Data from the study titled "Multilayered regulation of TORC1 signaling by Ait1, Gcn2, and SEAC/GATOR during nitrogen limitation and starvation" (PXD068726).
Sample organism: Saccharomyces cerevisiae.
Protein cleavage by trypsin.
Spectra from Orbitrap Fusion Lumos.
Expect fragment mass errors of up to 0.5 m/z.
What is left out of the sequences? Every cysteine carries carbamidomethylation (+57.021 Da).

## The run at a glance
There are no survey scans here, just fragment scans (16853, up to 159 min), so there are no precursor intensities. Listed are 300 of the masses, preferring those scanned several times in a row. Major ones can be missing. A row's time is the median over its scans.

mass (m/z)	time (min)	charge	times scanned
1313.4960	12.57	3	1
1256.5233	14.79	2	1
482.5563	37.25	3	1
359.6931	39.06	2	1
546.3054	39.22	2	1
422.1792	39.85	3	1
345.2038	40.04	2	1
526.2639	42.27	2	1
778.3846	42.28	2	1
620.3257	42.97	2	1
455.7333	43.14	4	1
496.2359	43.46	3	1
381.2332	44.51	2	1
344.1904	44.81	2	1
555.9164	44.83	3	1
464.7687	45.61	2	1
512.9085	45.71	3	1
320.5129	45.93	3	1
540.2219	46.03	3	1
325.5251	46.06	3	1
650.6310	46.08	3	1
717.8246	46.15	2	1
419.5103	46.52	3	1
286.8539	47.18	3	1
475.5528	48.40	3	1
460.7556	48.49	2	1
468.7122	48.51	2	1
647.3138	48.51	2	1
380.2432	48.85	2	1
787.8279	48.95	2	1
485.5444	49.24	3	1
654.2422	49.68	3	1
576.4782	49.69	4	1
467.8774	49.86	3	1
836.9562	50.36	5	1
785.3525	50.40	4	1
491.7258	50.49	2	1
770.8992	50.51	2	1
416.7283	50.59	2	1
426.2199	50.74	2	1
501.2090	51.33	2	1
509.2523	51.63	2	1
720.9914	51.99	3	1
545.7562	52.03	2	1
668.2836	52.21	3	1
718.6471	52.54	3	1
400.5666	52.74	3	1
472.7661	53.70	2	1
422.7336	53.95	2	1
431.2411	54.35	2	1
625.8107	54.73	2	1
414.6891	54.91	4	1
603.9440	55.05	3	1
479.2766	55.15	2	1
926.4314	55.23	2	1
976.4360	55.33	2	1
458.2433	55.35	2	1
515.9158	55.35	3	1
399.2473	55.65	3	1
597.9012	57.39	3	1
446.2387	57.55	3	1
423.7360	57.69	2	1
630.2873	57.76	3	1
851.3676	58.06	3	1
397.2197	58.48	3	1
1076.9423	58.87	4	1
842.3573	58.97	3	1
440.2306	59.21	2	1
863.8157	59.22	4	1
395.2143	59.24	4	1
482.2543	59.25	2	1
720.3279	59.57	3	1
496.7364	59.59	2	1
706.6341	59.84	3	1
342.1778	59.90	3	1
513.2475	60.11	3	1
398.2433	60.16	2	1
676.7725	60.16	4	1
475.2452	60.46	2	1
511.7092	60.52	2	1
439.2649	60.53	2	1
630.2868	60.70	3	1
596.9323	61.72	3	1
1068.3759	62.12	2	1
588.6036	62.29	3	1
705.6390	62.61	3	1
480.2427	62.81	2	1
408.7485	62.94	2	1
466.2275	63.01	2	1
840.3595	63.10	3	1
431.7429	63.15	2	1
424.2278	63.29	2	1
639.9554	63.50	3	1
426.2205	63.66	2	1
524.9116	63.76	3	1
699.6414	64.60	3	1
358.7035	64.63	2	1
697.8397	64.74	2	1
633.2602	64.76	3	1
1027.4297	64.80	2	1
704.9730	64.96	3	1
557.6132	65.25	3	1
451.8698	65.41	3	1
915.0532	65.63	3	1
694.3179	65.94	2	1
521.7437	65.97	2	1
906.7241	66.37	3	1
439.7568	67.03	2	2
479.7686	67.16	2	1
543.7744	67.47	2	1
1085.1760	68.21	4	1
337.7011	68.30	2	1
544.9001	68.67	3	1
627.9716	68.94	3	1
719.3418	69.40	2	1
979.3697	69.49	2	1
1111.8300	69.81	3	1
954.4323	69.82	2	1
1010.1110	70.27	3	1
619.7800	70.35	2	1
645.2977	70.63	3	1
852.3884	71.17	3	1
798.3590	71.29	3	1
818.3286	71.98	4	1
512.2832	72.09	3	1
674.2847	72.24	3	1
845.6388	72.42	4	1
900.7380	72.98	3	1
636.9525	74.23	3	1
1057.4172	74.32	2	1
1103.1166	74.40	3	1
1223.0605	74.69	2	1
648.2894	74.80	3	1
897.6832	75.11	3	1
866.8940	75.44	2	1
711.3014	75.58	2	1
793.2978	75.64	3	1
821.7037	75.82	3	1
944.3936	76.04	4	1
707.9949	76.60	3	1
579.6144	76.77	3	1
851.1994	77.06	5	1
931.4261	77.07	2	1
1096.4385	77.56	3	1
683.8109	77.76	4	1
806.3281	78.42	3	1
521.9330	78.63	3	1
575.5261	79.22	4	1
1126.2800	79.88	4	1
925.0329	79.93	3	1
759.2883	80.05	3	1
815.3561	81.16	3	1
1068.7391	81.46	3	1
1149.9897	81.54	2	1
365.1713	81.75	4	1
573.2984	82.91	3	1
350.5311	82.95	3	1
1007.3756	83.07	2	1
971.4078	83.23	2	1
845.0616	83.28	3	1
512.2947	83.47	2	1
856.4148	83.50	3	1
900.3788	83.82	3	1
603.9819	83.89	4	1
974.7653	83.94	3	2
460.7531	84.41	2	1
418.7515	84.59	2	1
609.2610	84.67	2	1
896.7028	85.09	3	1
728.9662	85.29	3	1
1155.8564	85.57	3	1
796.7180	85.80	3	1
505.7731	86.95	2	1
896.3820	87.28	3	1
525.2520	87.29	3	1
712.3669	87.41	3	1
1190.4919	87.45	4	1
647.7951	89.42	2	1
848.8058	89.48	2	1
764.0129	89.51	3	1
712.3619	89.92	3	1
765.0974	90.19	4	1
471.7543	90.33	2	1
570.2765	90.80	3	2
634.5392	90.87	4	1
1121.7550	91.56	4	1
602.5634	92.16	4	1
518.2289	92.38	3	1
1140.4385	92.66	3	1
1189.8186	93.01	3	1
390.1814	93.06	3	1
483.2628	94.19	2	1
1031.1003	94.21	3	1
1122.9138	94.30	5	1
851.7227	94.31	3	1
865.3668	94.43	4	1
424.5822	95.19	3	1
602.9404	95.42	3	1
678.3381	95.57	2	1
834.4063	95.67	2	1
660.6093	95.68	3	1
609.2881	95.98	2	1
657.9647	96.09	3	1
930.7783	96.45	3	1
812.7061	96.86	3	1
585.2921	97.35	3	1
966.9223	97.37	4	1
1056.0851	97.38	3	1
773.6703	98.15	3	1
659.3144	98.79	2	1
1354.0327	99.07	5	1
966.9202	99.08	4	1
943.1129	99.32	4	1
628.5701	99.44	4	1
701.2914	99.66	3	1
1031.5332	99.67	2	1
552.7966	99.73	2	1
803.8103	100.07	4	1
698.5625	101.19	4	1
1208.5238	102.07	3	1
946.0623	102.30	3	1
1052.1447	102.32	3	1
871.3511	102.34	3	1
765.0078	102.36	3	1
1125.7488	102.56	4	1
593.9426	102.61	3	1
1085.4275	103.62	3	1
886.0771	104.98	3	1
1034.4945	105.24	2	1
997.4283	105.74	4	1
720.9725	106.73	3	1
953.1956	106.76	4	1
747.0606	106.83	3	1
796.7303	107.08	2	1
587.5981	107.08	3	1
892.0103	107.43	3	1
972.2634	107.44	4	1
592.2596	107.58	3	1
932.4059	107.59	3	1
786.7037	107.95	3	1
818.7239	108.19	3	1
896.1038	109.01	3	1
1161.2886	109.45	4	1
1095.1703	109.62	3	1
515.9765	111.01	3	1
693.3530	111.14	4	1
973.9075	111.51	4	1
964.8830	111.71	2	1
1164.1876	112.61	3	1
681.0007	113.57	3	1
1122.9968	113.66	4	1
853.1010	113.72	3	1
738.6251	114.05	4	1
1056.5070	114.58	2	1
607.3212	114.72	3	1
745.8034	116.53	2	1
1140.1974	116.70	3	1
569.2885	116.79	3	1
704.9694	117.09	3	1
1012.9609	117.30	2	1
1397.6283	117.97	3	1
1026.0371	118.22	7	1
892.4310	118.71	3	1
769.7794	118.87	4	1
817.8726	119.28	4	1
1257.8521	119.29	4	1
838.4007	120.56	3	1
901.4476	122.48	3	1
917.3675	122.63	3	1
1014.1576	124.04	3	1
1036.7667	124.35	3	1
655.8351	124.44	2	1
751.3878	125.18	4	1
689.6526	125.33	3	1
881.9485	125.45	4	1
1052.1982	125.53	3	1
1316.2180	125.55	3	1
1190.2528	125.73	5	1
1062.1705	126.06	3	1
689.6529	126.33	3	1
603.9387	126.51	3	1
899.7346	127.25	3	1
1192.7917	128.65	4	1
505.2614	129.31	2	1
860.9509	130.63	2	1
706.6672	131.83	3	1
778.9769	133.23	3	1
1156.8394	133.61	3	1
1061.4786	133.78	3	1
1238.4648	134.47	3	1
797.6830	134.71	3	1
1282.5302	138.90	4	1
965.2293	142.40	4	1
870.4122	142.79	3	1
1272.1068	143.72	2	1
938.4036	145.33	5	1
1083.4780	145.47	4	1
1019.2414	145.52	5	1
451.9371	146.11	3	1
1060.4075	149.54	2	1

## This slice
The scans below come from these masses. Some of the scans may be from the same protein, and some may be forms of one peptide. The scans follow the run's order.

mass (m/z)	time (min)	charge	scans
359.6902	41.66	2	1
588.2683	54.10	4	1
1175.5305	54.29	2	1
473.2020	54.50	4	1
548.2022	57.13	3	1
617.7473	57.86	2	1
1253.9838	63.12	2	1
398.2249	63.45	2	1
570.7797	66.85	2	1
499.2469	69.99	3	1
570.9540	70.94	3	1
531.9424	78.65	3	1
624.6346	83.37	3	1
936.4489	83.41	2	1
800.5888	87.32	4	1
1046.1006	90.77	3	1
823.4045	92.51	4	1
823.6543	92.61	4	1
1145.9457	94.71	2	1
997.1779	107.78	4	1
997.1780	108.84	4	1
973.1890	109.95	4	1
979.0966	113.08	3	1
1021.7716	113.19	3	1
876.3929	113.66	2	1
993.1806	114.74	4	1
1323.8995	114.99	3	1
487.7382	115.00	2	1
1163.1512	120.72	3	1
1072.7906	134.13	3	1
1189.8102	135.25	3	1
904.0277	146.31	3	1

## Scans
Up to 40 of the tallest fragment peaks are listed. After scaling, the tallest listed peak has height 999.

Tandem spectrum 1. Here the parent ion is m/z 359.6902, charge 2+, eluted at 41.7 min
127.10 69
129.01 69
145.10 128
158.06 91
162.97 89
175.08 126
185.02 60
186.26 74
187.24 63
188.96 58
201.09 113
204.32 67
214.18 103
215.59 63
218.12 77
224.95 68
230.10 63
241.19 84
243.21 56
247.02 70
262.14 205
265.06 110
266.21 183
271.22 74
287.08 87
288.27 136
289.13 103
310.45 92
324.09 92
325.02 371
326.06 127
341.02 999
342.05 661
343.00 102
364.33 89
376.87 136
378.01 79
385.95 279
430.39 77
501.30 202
Marked peaks: y1 175.08, y2 288.27, y4 430.39, y5 501.30, b2 218.12, y1-17 158.06
Candidate: GCAAALR 90%

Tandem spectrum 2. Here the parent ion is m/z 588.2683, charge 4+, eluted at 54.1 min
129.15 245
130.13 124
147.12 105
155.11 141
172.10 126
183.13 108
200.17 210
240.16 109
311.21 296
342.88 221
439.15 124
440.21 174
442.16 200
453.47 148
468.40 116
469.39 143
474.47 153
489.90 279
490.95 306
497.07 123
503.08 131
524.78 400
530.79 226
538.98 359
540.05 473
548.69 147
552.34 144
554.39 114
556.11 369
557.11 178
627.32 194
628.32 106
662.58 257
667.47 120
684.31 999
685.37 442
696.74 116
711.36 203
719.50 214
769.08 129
Marked peaks: y1 147.12, y4 442.16, y5 556.11, y6 627.32, y7 684.31, b2 200.17, y1-18 129.15, b2-17 183.13, b4-18 439.15, b4-17 440.21, b5-18 552.34, b12-18(2+) 711.36, a2 172.10, y7(2+) or y10(3+) 342.88, y5 13C 557.11, y6 13C 628.32, y7 13C 685.37
Candidate: QAQELEKNES(ph)SDNIGANTGHK 55%; QAQELEKNESS(ph)DNIGANTGHK 30%
Too few site-determining ions to place the modification firmly.

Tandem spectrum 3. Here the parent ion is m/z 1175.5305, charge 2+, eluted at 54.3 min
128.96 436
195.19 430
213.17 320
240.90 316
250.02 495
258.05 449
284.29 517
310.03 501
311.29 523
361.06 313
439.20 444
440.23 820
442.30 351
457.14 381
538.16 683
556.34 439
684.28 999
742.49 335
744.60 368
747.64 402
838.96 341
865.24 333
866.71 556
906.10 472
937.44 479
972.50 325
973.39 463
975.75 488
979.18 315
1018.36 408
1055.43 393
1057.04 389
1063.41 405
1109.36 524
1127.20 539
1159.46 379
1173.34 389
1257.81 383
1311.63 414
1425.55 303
Marked peaks: y2 284.29, y4 442.30, y5 556.34, y7 684.28, b4 457.14, y13-98 1311.63, y14-98 1425.55, b4-18 439.20, b4-17 440.23, b17-98(2+) 906.10
Candidate: QAQELEKNESS(ph)DNIGANTGHK 50%; QAQELEKNES(ph)SDNIGANTGHK 40%
Too few site-determining ions to place the modification firmly.

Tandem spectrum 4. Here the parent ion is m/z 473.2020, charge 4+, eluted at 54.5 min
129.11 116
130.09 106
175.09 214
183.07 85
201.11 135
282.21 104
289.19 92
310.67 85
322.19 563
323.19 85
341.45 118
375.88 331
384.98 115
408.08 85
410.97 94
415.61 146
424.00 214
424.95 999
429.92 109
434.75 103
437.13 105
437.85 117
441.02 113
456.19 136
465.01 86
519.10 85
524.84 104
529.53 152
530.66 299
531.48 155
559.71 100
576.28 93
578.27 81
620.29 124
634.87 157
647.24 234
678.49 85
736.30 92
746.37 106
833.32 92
Marked peaks: y1 175.09, y2 322.19, y3 437.13, y9(2+) 578.27, b5(2+) 282.21, b6 620.29, b6(2+) 310.67, b8(2+) 424.95, y9-98(2+) 529.53, b13-98(2+) 678.49
Candidate: DSGRFGN(deam)NS(ph)SRGHDFR 55%; DSGRFGNN(deam)S(ph)SRGHDFR 25%

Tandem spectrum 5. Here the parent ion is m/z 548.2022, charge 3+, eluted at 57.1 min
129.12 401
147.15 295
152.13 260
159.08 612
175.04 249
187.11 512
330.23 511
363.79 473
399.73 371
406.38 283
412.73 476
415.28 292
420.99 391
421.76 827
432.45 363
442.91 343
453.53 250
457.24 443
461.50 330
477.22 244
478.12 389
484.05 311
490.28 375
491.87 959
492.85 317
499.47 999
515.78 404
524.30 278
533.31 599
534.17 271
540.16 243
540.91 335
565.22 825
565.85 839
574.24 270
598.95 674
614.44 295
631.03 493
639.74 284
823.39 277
Marked peaks: none
Candidate: not identified

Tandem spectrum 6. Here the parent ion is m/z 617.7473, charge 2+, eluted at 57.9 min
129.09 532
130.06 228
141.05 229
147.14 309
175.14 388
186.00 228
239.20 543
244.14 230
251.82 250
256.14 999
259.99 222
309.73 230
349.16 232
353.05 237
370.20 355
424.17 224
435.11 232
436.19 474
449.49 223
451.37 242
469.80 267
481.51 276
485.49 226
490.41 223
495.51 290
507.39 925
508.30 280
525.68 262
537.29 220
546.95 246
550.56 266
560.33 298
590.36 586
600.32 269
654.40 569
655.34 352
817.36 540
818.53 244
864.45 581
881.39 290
Marked peaks: y1 175.14, y3 349.16, y4 436.19, y5 507.39, y6 654.40, y8 881.39, b2 239.20, y2-18 244.14, b2-98 141.05, b3-98 256.14, b4-98 370.20, y5 13C 508.30
Candidate: S(ph)ADNLM(ox)ASSSR 99%

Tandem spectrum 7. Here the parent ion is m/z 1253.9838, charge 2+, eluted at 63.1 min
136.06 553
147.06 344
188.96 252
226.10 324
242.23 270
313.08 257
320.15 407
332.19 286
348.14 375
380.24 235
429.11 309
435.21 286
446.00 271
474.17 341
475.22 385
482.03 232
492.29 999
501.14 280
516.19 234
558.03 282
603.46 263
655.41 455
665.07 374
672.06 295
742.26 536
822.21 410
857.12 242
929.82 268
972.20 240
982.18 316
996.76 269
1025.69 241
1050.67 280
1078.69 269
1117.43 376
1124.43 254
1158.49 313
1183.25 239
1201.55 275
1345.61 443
Marked peaks: none
Candidate: no peptide assigned

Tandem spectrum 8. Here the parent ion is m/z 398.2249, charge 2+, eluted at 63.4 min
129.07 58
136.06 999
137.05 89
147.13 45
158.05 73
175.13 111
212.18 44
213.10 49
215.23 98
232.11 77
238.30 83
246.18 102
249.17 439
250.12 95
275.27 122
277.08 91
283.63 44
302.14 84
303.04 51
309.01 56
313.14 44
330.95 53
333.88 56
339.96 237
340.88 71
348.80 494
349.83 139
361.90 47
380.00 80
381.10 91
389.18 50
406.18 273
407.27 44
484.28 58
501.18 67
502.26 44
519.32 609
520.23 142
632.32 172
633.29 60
Marked peaks: y1 175.13, y2 232.11, y4 406.18, y5 519.32, y6 632.32, b2 277.08, y1-17 158.05, y3-17 302.14, y5-18 501.18, a2 249.17, y4 13C 407.27, y5 13C 520.23, y6 13C 633.29
Candidate: YLLSSGR 90%

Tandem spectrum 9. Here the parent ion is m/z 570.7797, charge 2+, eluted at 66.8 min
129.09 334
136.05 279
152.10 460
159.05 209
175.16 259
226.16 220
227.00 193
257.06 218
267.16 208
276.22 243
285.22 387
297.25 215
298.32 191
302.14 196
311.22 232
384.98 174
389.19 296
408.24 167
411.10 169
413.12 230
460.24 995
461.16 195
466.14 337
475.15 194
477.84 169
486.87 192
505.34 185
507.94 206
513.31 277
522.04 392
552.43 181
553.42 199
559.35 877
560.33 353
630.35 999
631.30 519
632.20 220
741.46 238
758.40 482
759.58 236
Marked peaks: y1 175.16, y2 276.22, y3 389.19, y4 460.24, y5 559.35, y6 630.35, y7 758.40, b3-98 285.22, b4-98 413.12, precursor-98(2+) 522.04, y4 13C 461.16, y5 13C 560.33, y6 13C 631.30, y7 13C 759.58
Candidate: SS(ph)QQAVAITR 50%; S(ph)SQQAVAITR 50%
Too few site-determining ions to place the modification firmly.

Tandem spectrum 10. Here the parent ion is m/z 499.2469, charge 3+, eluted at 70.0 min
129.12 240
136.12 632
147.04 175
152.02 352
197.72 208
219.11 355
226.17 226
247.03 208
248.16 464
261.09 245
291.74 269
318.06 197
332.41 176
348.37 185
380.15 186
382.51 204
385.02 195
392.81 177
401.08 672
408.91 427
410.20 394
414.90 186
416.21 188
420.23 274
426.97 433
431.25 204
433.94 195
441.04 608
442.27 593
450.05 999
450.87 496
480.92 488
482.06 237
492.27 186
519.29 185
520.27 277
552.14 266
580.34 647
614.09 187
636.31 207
Marked peaks: none
Candidate: none found

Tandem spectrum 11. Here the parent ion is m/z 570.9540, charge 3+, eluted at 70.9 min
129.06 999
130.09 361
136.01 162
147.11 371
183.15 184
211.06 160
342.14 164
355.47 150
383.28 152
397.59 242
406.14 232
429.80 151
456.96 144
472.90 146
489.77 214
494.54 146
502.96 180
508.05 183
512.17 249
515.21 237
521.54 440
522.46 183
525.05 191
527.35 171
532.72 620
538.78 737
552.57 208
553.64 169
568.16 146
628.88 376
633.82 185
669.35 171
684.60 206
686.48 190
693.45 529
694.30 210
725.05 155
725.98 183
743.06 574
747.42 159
Marked peaks: none
Candidate: no reliable match

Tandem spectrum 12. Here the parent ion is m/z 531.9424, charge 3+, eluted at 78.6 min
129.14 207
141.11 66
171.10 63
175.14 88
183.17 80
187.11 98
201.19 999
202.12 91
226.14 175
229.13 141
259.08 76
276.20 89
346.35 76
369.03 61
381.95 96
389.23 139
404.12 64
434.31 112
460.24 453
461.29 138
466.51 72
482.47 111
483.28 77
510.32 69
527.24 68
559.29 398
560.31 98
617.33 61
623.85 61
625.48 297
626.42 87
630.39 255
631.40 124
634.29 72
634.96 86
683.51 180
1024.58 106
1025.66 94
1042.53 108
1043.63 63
Marked peaks: y1 175.14, y2 276.20, y3 389.23, y4 460.24, y5 559.29, y6 630.39, y9(2+) 527.24, y11(2+) 634.96, y12(2+) 683.51, b2 229.13, y2-17 259.08, y10-98 1042.53, y12-98(2+) 634.29, a2 201.19, y4 13C 461.29, y5 13C 560.31, y6 13C 631.40, y10-98 13C 1043.63
Candidate: DLPKSS(ph)QQAVAITR 70%; DLPKS(ph)SQQAVAITR 25%
Too few site-determining ions to place the modification firmly.

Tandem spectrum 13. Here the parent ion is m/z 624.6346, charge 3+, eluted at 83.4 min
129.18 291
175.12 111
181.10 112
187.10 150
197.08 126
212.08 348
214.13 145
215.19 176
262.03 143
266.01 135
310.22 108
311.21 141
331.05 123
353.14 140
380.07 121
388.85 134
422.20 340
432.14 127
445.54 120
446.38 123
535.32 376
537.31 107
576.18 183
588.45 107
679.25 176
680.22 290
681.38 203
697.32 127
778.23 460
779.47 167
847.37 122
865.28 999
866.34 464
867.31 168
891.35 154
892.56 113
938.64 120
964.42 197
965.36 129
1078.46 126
Marked peaks: y1 175.12, y2 262.03, y3 422.20, y3(2+) 212.08, y4 535.32, y5 778.23, y6 865.28, y7 964.42, y8 1078.46, y9(2+) 588.45, b6 697.32, y6-18 847.37, b3-17 353.14, b6-18 679.25, b6-17 680.22, b7-18(2+) 388.85, a2 214.13, y6 13C 866.34, y7 13C 965.36
Candidate: QLKPTEPNVSY(ph)ICSR 99%

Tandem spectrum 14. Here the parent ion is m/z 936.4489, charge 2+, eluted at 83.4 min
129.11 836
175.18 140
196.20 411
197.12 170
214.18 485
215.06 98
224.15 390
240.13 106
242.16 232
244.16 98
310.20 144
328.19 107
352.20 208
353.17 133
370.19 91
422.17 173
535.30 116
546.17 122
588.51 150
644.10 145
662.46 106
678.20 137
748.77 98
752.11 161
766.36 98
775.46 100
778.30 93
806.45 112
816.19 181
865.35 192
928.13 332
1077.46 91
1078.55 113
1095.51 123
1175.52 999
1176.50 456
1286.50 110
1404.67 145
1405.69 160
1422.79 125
Same neutral mass as scan 13, in a different charge state and at about the same time. Shared peaks include that scan's y1, y3, y4, y5, y6, y8 and y9(2+).
Marked peaks: y1 175.18, y3 422.17, y4 535.30, y5 778.30, y6 865.35, y8 1078.55, y9 1175.52, y9(2+) 588.51, y11 1405.69, y12(2+) 752.11, y13(2+) 816.19, b2 242.16, b3 370.19, y2-18 244.16, y10-18 1286.50, b2-18 224.15, b3-18 352.20, a2 214.18, y9 13C 1176.50
Candidate: QLKPTEPNVSY(ph)ICSR 85%; QLKPTEPNVS(ph)YICSR 10%
Too few site-determining ions to place the modification firmly.

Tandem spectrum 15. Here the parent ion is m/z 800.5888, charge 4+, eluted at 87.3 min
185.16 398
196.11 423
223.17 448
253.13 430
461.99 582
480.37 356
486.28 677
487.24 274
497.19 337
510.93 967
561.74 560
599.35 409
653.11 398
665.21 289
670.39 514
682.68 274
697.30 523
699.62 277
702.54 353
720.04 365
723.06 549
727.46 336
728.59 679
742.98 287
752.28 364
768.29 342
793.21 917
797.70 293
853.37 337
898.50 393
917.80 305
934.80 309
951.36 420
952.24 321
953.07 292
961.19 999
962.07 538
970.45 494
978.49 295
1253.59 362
Marked peaks: none
Candidate: no peptide assigned

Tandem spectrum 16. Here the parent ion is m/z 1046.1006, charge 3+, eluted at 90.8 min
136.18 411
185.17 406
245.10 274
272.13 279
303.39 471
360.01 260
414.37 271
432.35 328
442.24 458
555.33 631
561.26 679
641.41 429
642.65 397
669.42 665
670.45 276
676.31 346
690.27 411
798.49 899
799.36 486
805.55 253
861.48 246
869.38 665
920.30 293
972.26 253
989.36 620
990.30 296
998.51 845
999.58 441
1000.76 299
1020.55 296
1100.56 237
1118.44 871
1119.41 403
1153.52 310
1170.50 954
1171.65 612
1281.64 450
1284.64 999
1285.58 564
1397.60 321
Marked peaks: none
Candidate: unassigned

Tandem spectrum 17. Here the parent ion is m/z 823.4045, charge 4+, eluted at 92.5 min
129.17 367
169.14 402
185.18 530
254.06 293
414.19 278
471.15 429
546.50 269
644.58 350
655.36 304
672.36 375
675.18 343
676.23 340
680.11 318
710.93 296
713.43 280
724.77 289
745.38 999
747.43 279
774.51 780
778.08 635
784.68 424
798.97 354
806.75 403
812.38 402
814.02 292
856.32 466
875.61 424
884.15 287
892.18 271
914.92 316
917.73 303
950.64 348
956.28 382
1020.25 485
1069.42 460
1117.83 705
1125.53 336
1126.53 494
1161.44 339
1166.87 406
Marked peaks: none
Candidate: no reliable match

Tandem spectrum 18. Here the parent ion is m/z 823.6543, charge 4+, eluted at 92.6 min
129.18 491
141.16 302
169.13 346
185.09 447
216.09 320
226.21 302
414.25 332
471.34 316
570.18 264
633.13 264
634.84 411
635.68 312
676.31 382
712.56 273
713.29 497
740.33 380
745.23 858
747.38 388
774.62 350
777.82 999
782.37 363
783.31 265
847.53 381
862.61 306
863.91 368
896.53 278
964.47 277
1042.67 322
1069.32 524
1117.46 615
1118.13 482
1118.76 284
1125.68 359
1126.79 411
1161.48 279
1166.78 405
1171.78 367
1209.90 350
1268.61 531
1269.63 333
Marked peaks: y7 747.38, y19(2+) 1118.13, b2 169.13, y11-98 1125.68, y17-98(2+) 964.47, a2 141.16, y6 or b7 676.31, y18(2+) or y19-98(2+) 1069.32, y20(2+) or b21(2+) 1166.78
Candidate: APSSVSM(ox)VSPPPLHKNS(ph)RVPS(ph)LVATSESPR with an M+1 precursor 60%

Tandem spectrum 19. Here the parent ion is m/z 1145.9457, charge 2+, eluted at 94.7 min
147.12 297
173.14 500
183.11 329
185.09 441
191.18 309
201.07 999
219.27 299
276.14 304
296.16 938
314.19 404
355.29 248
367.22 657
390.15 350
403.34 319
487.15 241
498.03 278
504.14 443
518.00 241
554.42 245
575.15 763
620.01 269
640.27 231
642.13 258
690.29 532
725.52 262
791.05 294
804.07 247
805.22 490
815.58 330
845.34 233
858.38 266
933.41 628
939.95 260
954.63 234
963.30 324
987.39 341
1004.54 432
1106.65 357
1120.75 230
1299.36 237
Marked peaks: y1 147.12, y2 276.14, y3 390.15, y4 504.14, y5 575.15, y6 690.29, y7 805.22, y8 933.41, y9 1004.54, b2 201.07, b3 314.19, y4-17 487.15, b2-18 183.11, b3-18 296.16, b4-18 367.22, b8-18 858.38, b9-18 987.39, a2 173.14
Candidate: EALAFDNDES(ph)DAQDDANNEK 99%

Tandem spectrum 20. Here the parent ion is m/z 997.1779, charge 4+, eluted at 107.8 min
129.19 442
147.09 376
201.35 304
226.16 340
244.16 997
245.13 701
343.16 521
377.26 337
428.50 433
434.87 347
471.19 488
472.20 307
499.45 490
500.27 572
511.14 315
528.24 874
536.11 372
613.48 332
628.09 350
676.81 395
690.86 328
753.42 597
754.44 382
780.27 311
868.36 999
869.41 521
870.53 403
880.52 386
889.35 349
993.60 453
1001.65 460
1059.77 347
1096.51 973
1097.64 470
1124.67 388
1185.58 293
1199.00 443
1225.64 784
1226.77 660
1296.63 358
Marked peaks: y1 147.09, y8 1001.65, y11(2+) 676.81, b3 343.16, b4 471.19, b5 528.24, b7 753.42, b7(2+) 377.26, b8 868.36, b8(2+) 434.87, b9(2+) 499.45, b10 1096.51, b11(2+) 613.48, a1 or y1-18 129.19, b12 or y22-98(2+) 1296.63, b8 13C 869.41, b10 13C 1097.64
Candidate: RADQGPQDEVEATQM(ox)NDLTS(ph)AIS(ph)PSS(ph)RQAQELEK 25%; RADQGPQDEVEATQM(ox)NDLT(ph)SAIS(ph)PSS(ph)RQAQELEK 15%; RADQGPQDEVEATQM(ox)NDLTS(ph)AIS(ph)PS(ph)SRQAQELEK 10%; RADQGPQDEVEATQM(ox)NDLT(ph)SAIS(ph)PS(ph)SRQAQELEK 10%
Too few site-determining ions to place the modification firmly.

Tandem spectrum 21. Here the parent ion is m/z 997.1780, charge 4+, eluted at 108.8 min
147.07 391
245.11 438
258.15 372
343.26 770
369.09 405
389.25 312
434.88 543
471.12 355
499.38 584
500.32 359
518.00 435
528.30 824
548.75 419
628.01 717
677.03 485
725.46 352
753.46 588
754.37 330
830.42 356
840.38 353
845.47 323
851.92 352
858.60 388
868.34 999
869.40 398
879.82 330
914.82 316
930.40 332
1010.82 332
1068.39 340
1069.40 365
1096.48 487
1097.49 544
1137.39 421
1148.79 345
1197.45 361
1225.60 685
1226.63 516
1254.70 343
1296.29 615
Marked peaks: y1 147.07, y3 389.25, y7 845.47, y11(2+) 677.03, b3 343.26, b4 471.12, b5 528.30, b7 753.46, b8 868.34, b8(2+) 434.88, b9(2+) 499.38, b10 1096.48, b10(2+) 548.75, b11 1225.60, y11-98 1254.70, b7 13C 754.37, b8 13C 869.40, b11 13C 1226.63
Candidate: RADQGPQDEVEATQM(ox)NDLTS(ph)AIS(ph)PSS(ph)RQAQELEK 20%; RADQGPQDEVEATQM(ox)NDLTS(ph)AIS(ph)PS(ph)SRQAQELEK 15%; RADQGPQDEVEATQM(ox)NDLT(ph)SAIS(ph)PSS(ph)RQAQELEK 10%; RADQGPQDEVEATQM(ox)NDLT(ph)SAIS(ph)PS(ph)SRQAQELEK 10%
Too few site-determining ions to place the modification firmly.

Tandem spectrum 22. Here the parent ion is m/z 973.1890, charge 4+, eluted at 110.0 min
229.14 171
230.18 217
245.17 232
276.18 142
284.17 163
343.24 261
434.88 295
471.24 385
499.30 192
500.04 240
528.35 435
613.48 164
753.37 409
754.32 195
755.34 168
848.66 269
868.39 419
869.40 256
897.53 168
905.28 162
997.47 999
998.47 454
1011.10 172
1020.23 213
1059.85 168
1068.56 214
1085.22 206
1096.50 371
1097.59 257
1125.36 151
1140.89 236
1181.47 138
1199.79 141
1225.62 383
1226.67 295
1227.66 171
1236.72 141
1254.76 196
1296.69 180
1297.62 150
Marked peaks: y2 276.18, y30(3+) 1140.89, b3 343.24, b4 471.24, b5 528.35, b7 753.37, b8 868.39, b8(2+) 434.88, b9 997.47, b9(2+) 499.30, b10 1096.50, b11 1225.62, b11(2+) 613.48, b12 1296.69, y11-98 1254.76, y16-98(2+) 897.53, b20-18(2+) 1085.22, a10 or y19-98(2+) 1068.56, b7 13C 754.32, b8 13C 869.40, b9 13C 998.47, b10 13C 1097.59, b11 13C 1226.67
Candidate: RADQGPQDEVEATQMNDLTSAIS(ph)PS(ph)SRQAQELEK 25%; RADQGPQDEVEATQMNDLTSAIS(ph)PSS(ph)RQAQELEK 25%; RADQGPQDEVEATQMNDLTS(ph)AIS(ph)PSSRQAQELEK 5%; RADQGPQDEVEATQMNDLTS(ph)AISPS(ph)SRQAQELEK 5%
Too few site-determining ions to place the modification firmly.

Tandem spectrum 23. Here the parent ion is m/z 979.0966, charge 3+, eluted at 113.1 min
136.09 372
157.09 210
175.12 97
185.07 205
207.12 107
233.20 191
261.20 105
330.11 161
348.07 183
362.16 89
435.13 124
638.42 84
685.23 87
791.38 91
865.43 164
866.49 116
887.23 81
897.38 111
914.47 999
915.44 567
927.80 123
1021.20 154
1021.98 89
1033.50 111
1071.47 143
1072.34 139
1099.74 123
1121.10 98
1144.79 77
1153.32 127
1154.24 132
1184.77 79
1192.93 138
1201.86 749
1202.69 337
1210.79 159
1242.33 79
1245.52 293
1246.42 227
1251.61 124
Marked peaks: y1 175.12, y6 638.42, y8 865.43, y21(2+) 1201.86, b2 185.07, b3 348.07, b4 435.13, y10-18 1033.50, y20-98(2+) 1071.47, y21-18(2+) 1192.93, y22-17(2+) 1242.33, b3-18 330.11, a2 or y1-18 157.09, y19-98(2+) or b10-18 1021.20, imm Y 136.09, y8 13C 866.49
Candidate: SPYSPYTGEGMLYNRS(ph)ADNLMASSSR with an M+1 precursor 80%

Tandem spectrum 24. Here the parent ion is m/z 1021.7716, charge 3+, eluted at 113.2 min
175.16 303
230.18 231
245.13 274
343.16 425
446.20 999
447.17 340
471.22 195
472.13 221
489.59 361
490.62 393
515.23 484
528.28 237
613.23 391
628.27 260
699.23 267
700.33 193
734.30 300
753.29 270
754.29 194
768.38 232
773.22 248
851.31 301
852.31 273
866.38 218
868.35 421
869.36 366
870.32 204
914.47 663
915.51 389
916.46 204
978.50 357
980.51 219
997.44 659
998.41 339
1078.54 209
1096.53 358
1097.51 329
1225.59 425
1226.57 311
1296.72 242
Marked peaks: y1 175.16, y4 446.20, y5 613.23, b3 343.16, b4 471.22, b5 528.28, b7 753.29, b8 868.35, b9 997.44, b10 1096.53, b11 1225.59, b12 1296.72, y2-17 245.13, y5-98 515.23, y6-98 628.27, y8-98 866.38, b10-18 1078.54, b13(2+) or y7-98 699.23, y4 13C 447.17, b9 13C 998.41, b11 13C 1226.57
Candidate: RADQGPQDEVEATQMNDLTS(ph)AIS(ph)PSSR 60%; RADQGPQDEVEATQMNDLT(ph)SAIS(ph)PSSR 20%; RADQGPQDEVEAT(ph)QMNDLTSAIS(ph)PSSR 15%
Too few site-determining ions to place the modification firmly.

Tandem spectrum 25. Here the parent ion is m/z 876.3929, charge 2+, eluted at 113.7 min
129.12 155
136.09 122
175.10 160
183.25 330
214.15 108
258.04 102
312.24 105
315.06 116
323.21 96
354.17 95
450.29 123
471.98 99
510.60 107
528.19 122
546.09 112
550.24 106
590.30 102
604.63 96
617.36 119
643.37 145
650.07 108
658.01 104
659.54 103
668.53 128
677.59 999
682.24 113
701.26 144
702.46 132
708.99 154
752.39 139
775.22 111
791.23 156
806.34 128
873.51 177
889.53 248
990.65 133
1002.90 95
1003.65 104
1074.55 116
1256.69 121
Marked peaks: none
Candidate: unknown

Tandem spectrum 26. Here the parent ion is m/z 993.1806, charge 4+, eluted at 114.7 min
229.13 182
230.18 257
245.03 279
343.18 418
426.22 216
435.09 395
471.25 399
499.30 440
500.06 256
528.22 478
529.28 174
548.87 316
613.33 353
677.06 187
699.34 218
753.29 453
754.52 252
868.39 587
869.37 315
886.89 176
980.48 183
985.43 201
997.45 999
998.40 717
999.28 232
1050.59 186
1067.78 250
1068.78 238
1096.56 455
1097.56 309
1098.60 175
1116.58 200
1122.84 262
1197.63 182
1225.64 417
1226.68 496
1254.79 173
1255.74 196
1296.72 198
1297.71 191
Marked peaks: y10 1255.74, y11(2+) 677.06, b3 343.18, b4 471.25, b5 528.22, b7 753.29, b8 868.39, b8(2+) 435.09, b9 997.45, b9(2+) 499.30, b10 1096.56, b10(2+) 548.87, b11 1225.64, b11(2+) 613.33, b12 1296.72, b19(2+) 1050.59, y11-98 1254.79, y15-98(2+) 886.89, b9-17 980.48, a11 1197.63, y6-18 or b13(2+) 699.34, b5 13C 529.28, b8 13C 869.37, b9 13C 998.40, b10 13C 1097.56, b12 13C 1297.71
Candidate: RADQGPQDEVEATQMNDLTS(ph)AIS(ph)PSS(ph)RQAQELEK 35%; RADQGPQDEVEATQMNDLTS(ph)AIS(ph)PS(ph)SRQAQELEK 30%
Too few site-determining ions to place the modification firmly.

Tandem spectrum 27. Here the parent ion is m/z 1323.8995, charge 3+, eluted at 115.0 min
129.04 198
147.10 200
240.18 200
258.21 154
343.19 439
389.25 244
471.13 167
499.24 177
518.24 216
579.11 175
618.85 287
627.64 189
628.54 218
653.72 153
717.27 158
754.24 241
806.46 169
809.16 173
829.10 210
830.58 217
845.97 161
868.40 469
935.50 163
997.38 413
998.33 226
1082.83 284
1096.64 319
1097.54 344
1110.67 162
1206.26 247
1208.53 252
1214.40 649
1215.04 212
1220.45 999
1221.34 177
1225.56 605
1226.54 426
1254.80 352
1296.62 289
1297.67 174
Marked peaks: y1 147.10, y3 389.25, y4 518.24, y6 717.27, y10(2+) 628.54, b3 343.19, b4 471.13, b8 868.40, b9 997.38, b9(2+) 499.24, b10 1096.64, b11 1225.56, b12 1296.62, y2-18 258.21, b11-17 1208.53, b14-98(2+) 754.24, a1 or y1-18 129.04, b9 13C 998.33, b11 13C 1226.54, b12 13C 1297.67
Candidate: RADQGPQDEVEAT(ph)QMNDLTSAIS(ph)PS(ph)SRQAQELEK 15%; RADQGPQDEVEATQMNDLTS(ph)AIS(ph)PS(ph)SRQAQELEK 15%; RADQGPQDEVEAT(ph)QMNDLTSAIS(ph)PSS(ph)RQAQELEK 10%; RADQGPQDEVEATQMNDLTS(ph)AIS(ph)PSS(ph)RQAQELEK 10%
Too few site-determining ions to place the modification firmly.

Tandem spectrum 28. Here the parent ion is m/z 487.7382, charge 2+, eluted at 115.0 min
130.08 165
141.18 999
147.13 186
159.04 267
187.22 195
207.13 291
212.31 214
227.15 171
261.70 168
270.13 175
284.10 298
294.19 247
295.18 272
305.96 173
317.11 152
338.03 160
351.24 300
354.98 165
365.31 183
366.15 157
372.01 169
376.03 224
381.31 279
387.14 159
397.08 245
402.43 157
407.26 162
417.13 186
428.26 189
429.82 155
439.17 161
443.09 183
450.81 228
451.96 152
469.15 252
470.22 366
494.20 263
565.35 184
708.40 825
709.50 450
Marked peaks: y1 147.13, y2 294.19, y3 381.31, y4 494.20, y6 708.40, y1-17 130.08, b3-98 284.10, y6 13C 709.50
Candidate: S(ph)VDVLSFK 99%

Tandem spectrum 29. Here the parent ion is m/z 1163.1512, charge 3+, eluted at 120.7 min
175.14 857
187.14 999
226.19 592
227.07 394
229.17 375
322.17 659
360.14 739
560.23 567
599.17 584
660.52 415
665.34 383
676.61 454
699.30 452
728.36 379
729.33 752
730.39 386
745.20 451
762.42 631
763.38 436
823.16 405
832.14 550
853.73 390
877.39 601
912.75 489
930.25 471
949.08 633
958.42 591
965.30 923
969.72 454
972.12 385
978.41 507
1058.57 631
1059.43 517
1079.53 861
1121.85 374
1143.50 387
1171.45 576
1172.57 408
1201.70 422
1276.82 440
Marked peaks: y1 175.14, y3 360.14, y5 560.23, y7 762.42, y8 877.39, y10 1079.53, y16(2+) 912.75, y17(2+) 969.72, b3 322.17, b6 699.30, b10 1171.45, b10 13C 1172.57
Candidate: IAHTEFDDELFTEDDGYNS(ph)QDSDTTSLNAR with an M+1 precursor 30%; IAHTEFDDELFT(ph)EDDGYNSQDSDTTSLNAR with an M+1 precursor 20%; IAHTEFDDELFTEDDGY(ph)NSQDSDTTSLNAR with an M+1 precursor 20%; IAHTEFDDELFTEDDGYNSQDS(ph)DTTSLNAR with an M+1 precursor 5%
Too few site-determining ions to place the modification firmly.

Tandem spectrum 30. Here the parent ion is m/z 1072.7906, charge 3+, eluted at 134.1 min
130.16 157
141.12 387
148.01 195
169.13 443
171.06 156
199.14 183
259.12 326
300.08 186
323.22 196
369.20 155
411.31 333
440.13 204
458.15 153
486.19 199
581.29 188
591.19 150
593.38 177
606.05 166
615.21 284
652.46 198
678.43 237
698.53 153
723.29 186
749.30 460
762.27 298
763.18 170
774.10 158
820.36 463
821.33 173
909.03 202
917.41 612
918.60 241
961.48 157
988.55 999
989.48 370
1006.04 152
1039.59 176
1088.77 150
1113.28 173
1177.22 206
Marked peaks: y1 148.01, b2 169.13, b7 749.30, b9 917.41, b10 988.55, b15(2+) 723.29, b16(2+) 774.10, y7-98 762.27, a2 141.12, y7-98 13C 763.18, b9 13C 918.60, b10 13C 989.48
Candidate: APPPKEEPAAPTSTATNMFSALM(ox)GES(ph)DDEE 35%; APPPKEEPAAPTSTATNMFS(ph)ALM(ox)GESDDEE 15%; APPPKEEPAAPTS(ph)TATNMFSALM(ox)GESDDEE 10%; APPPKEEPAAPTST(ph)ATNMFSALM(ox)GESDDEE 5%
Too few site-determining ions to place the modification firmly.

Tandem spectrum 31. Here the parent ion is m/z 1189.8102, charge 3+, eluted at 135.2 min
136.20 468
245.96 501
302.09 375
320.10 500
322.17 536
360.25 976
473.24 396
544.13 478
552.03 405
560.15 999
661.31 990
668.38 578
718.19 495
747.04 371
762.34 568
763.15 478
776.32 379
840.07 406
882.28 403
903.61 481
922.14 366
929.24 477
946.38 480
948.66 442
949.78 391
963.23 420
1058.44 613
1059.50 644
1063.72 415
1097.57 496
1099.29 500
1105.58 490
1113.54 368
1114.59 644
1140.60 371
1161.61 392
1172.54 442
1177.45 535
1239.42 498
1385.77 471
Marked peaks: y2 245.96, y3 360.25, y4 473.24, y5 560.15, y6 661.31, y7 762.34, b3 322.17, b5 552.03, b8 929.24, b9 1058.44, b19(2+) 1140.60, y9-98 946.38, imm Y 136.20
Candidate: IAHTEFDDELFTEDDGYNS(ph)QDS(ph)DTTSLNAR with an M+1 precursor 40%; IAHTEFDDELFTEDDGY(ph)NSQDS(ph)DTTSLNAR with an M+1 precursor 25%; IAHTEFDDELFT(ph)EDDGYNSQDS(ph)DTTSLNAR with an M+1 precursor 15%
Too few site-determining ions to place the modification firmly.

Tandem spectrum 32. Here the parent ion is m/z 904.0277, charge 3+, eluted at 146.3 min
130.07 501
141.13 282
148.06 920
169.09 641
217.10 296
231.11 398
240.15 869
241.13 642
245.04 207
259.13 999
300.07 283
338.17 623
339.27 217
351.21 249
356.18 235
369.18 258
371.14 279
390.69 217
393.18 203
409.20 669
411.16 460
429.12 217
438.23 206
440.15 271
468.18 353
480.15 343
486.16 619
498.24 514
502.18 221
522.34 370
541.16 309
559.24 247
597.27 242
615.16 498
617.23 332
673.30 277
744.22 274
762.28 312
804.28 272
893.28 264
Marked peaks: y1 148.06, b2 259.13, b3 356.18, b5 498.24, b16(2+) 804.28, y7-98 762.28, y8-98 893.28, b3-18 338.17, b4-18 409.20, a2 231.11
Candidate: EEPAAPTSTATNMFSALMGES(ph)DDEE 65%; EEPAAPTSTATNMFS(ph)ALMGESDDEE 5%; EEPAAPTS(ph)TATNMFSALMGESDDEE 5%; EEPAAPTSTAT(ph)NMFSALMGESDDEE 5%
Too few site-determining ions to place the modification firmly.

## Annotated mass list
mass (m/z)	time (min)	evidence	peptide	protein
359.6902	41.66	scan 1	GCAAALR	SAH1
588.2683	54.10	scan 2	QAQELEKNES(ph)SDNIGANTGHK (site uncertain)	AGP1
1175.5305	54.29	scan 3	QAQELEKNESS(ph)DNIGANTGHK (site uncertain)	AGP1
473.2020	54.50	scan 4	DSGRFGN(deam)NS(ph)SRGHDFR (uncertain)	TIF4631, if the peptide is right
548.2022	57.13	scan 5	unlabelled	-
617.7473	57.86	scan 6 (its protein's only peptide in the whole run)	S(ph)ADNLM(ox)ASSSR	RGC1 (rests on one peptide)
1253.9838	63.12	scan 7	unlabelled	-
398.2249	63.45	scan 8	YLLSSGR	SAH1
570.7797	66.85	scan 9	SS(ph)QQAVAITR (site uncertain)	PRP19
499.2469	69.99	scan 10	unlabelled	-
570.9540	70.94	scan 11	unlabelled	-
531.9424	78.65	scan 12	DLPKSS(ph)QQAVAITR (site uncertain)	PRP19
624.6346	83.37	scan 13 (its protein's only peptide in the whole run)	QLKPTEPNVSY(ph)ICSR	RIM11 (rests on one peptide)
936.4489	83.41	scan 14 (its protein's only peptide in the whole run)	QLKPTEPNVSY(ph)ICSR (site uncertain)	RIM11 (rests on one peptide)
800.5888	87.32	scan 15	unlabelled	-
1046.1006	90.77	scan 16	unlabelled	-
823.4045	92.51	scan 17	unlabelled	-
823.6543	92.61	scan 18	APSSVSM(ox)VSPPPLHKNS(ph)RVPS(ph)LVATSESPR with an M+1 precursor (uncertain)	SEC31, if the peptide is right
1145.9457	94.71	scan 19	EALAFDNDES(ph)DAQDDANNEK	SEC31
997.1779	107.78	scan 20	RADQGPQDEVEATQM(ox)NDLTS(ph)AIS(ph)PSS(ph)RQAQELEK (only a guess)	AGP1, if the peptide is right
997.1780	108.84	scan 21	RADQGPQDEVEATQM(ox)NDLTS(ph)AIS(ph)PSS(ph)RQAQELEK (only a guess)	AGP1, if the peptide is right
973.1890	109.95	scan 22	RADQGPQDEVEATQMNDLTSAIS(ph)PS(ph)SRQAQELEK (only a guess)	AGP1, if the peptide is right
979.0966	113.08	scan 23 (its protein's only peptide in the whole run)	SPYSPYTGEGMLYNRS(ph)ADNLMASSSR with an M+1 precursor (uncertain)	RGC1, if the peptide is right (rests on one peptide)
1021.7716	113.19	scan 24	RADQGPQDEVEATQMNDLTS(ph)AIS(ph)PSSR (site uncertain)	AGP1
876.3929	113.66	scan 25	unlabelled	-
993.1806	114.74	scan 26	RADQGPQDEVEATQMNDLTS(ph)AIS(ph)PSS(ph)RQAQELEK (only a guess)	AGP1, if the peptide is right
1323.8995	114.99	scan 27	RADQGPQDEVEAT(ph)QMNDLTSAIS(ph)PS(ph)SRQAQELEK (only a guess)	AGP1, if the peptide is right
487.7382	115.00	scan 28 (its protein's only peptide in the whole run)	S(ph)VDVLSFK	COS1 (or a close relative) (rests on one peptide)
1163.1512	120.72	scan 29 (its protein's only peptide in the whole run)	IAHTEFDDELFTEDDGYNS(ph)QDSDTTSLNAR with an M+1 precursor (only a guess)	VPS17, if the peptide is right (rests on one peptide)
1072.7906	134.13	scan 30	APPPKEEPAAPTSTATNMFSALM(ox)GES(ph)DDEE (only a guess)	TIF4631, if the peptide is right
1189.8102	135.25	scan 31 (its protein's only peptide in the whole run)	IAHTEFDDELFTEDDGYNS(ph)QDS(ph)DTTSLNAR with an M+1 precursor (only a guess)	VPS17, if the peptide is right (rests on one peptide)
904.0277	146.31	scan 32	EEPAAPTSTATNMFSALMGES(ph)DDEE (uncertain)	TIF4631, if the peptide is right

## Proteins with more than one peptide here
- Scans 1 and 8: 2 peptides of Adenosylhomocysteinase (SAH1, P39954). These scans cover residues 230-236 and 331-337 of its 449 residues.
- Scans 2, 3 and 24: 2 peptides of General amino acid permease AGP1 (AGP1, P25376). These scans cover residues 65-112 of its 633 residues. Scans 20, 21, 22, 26 and 27 may belong here too.
- Scans 9 and 12: 2 peptides of Pre-mRNA-processing factor 19 (PRP19, P32523). These scans cover residues 136-149 of its 503 residues.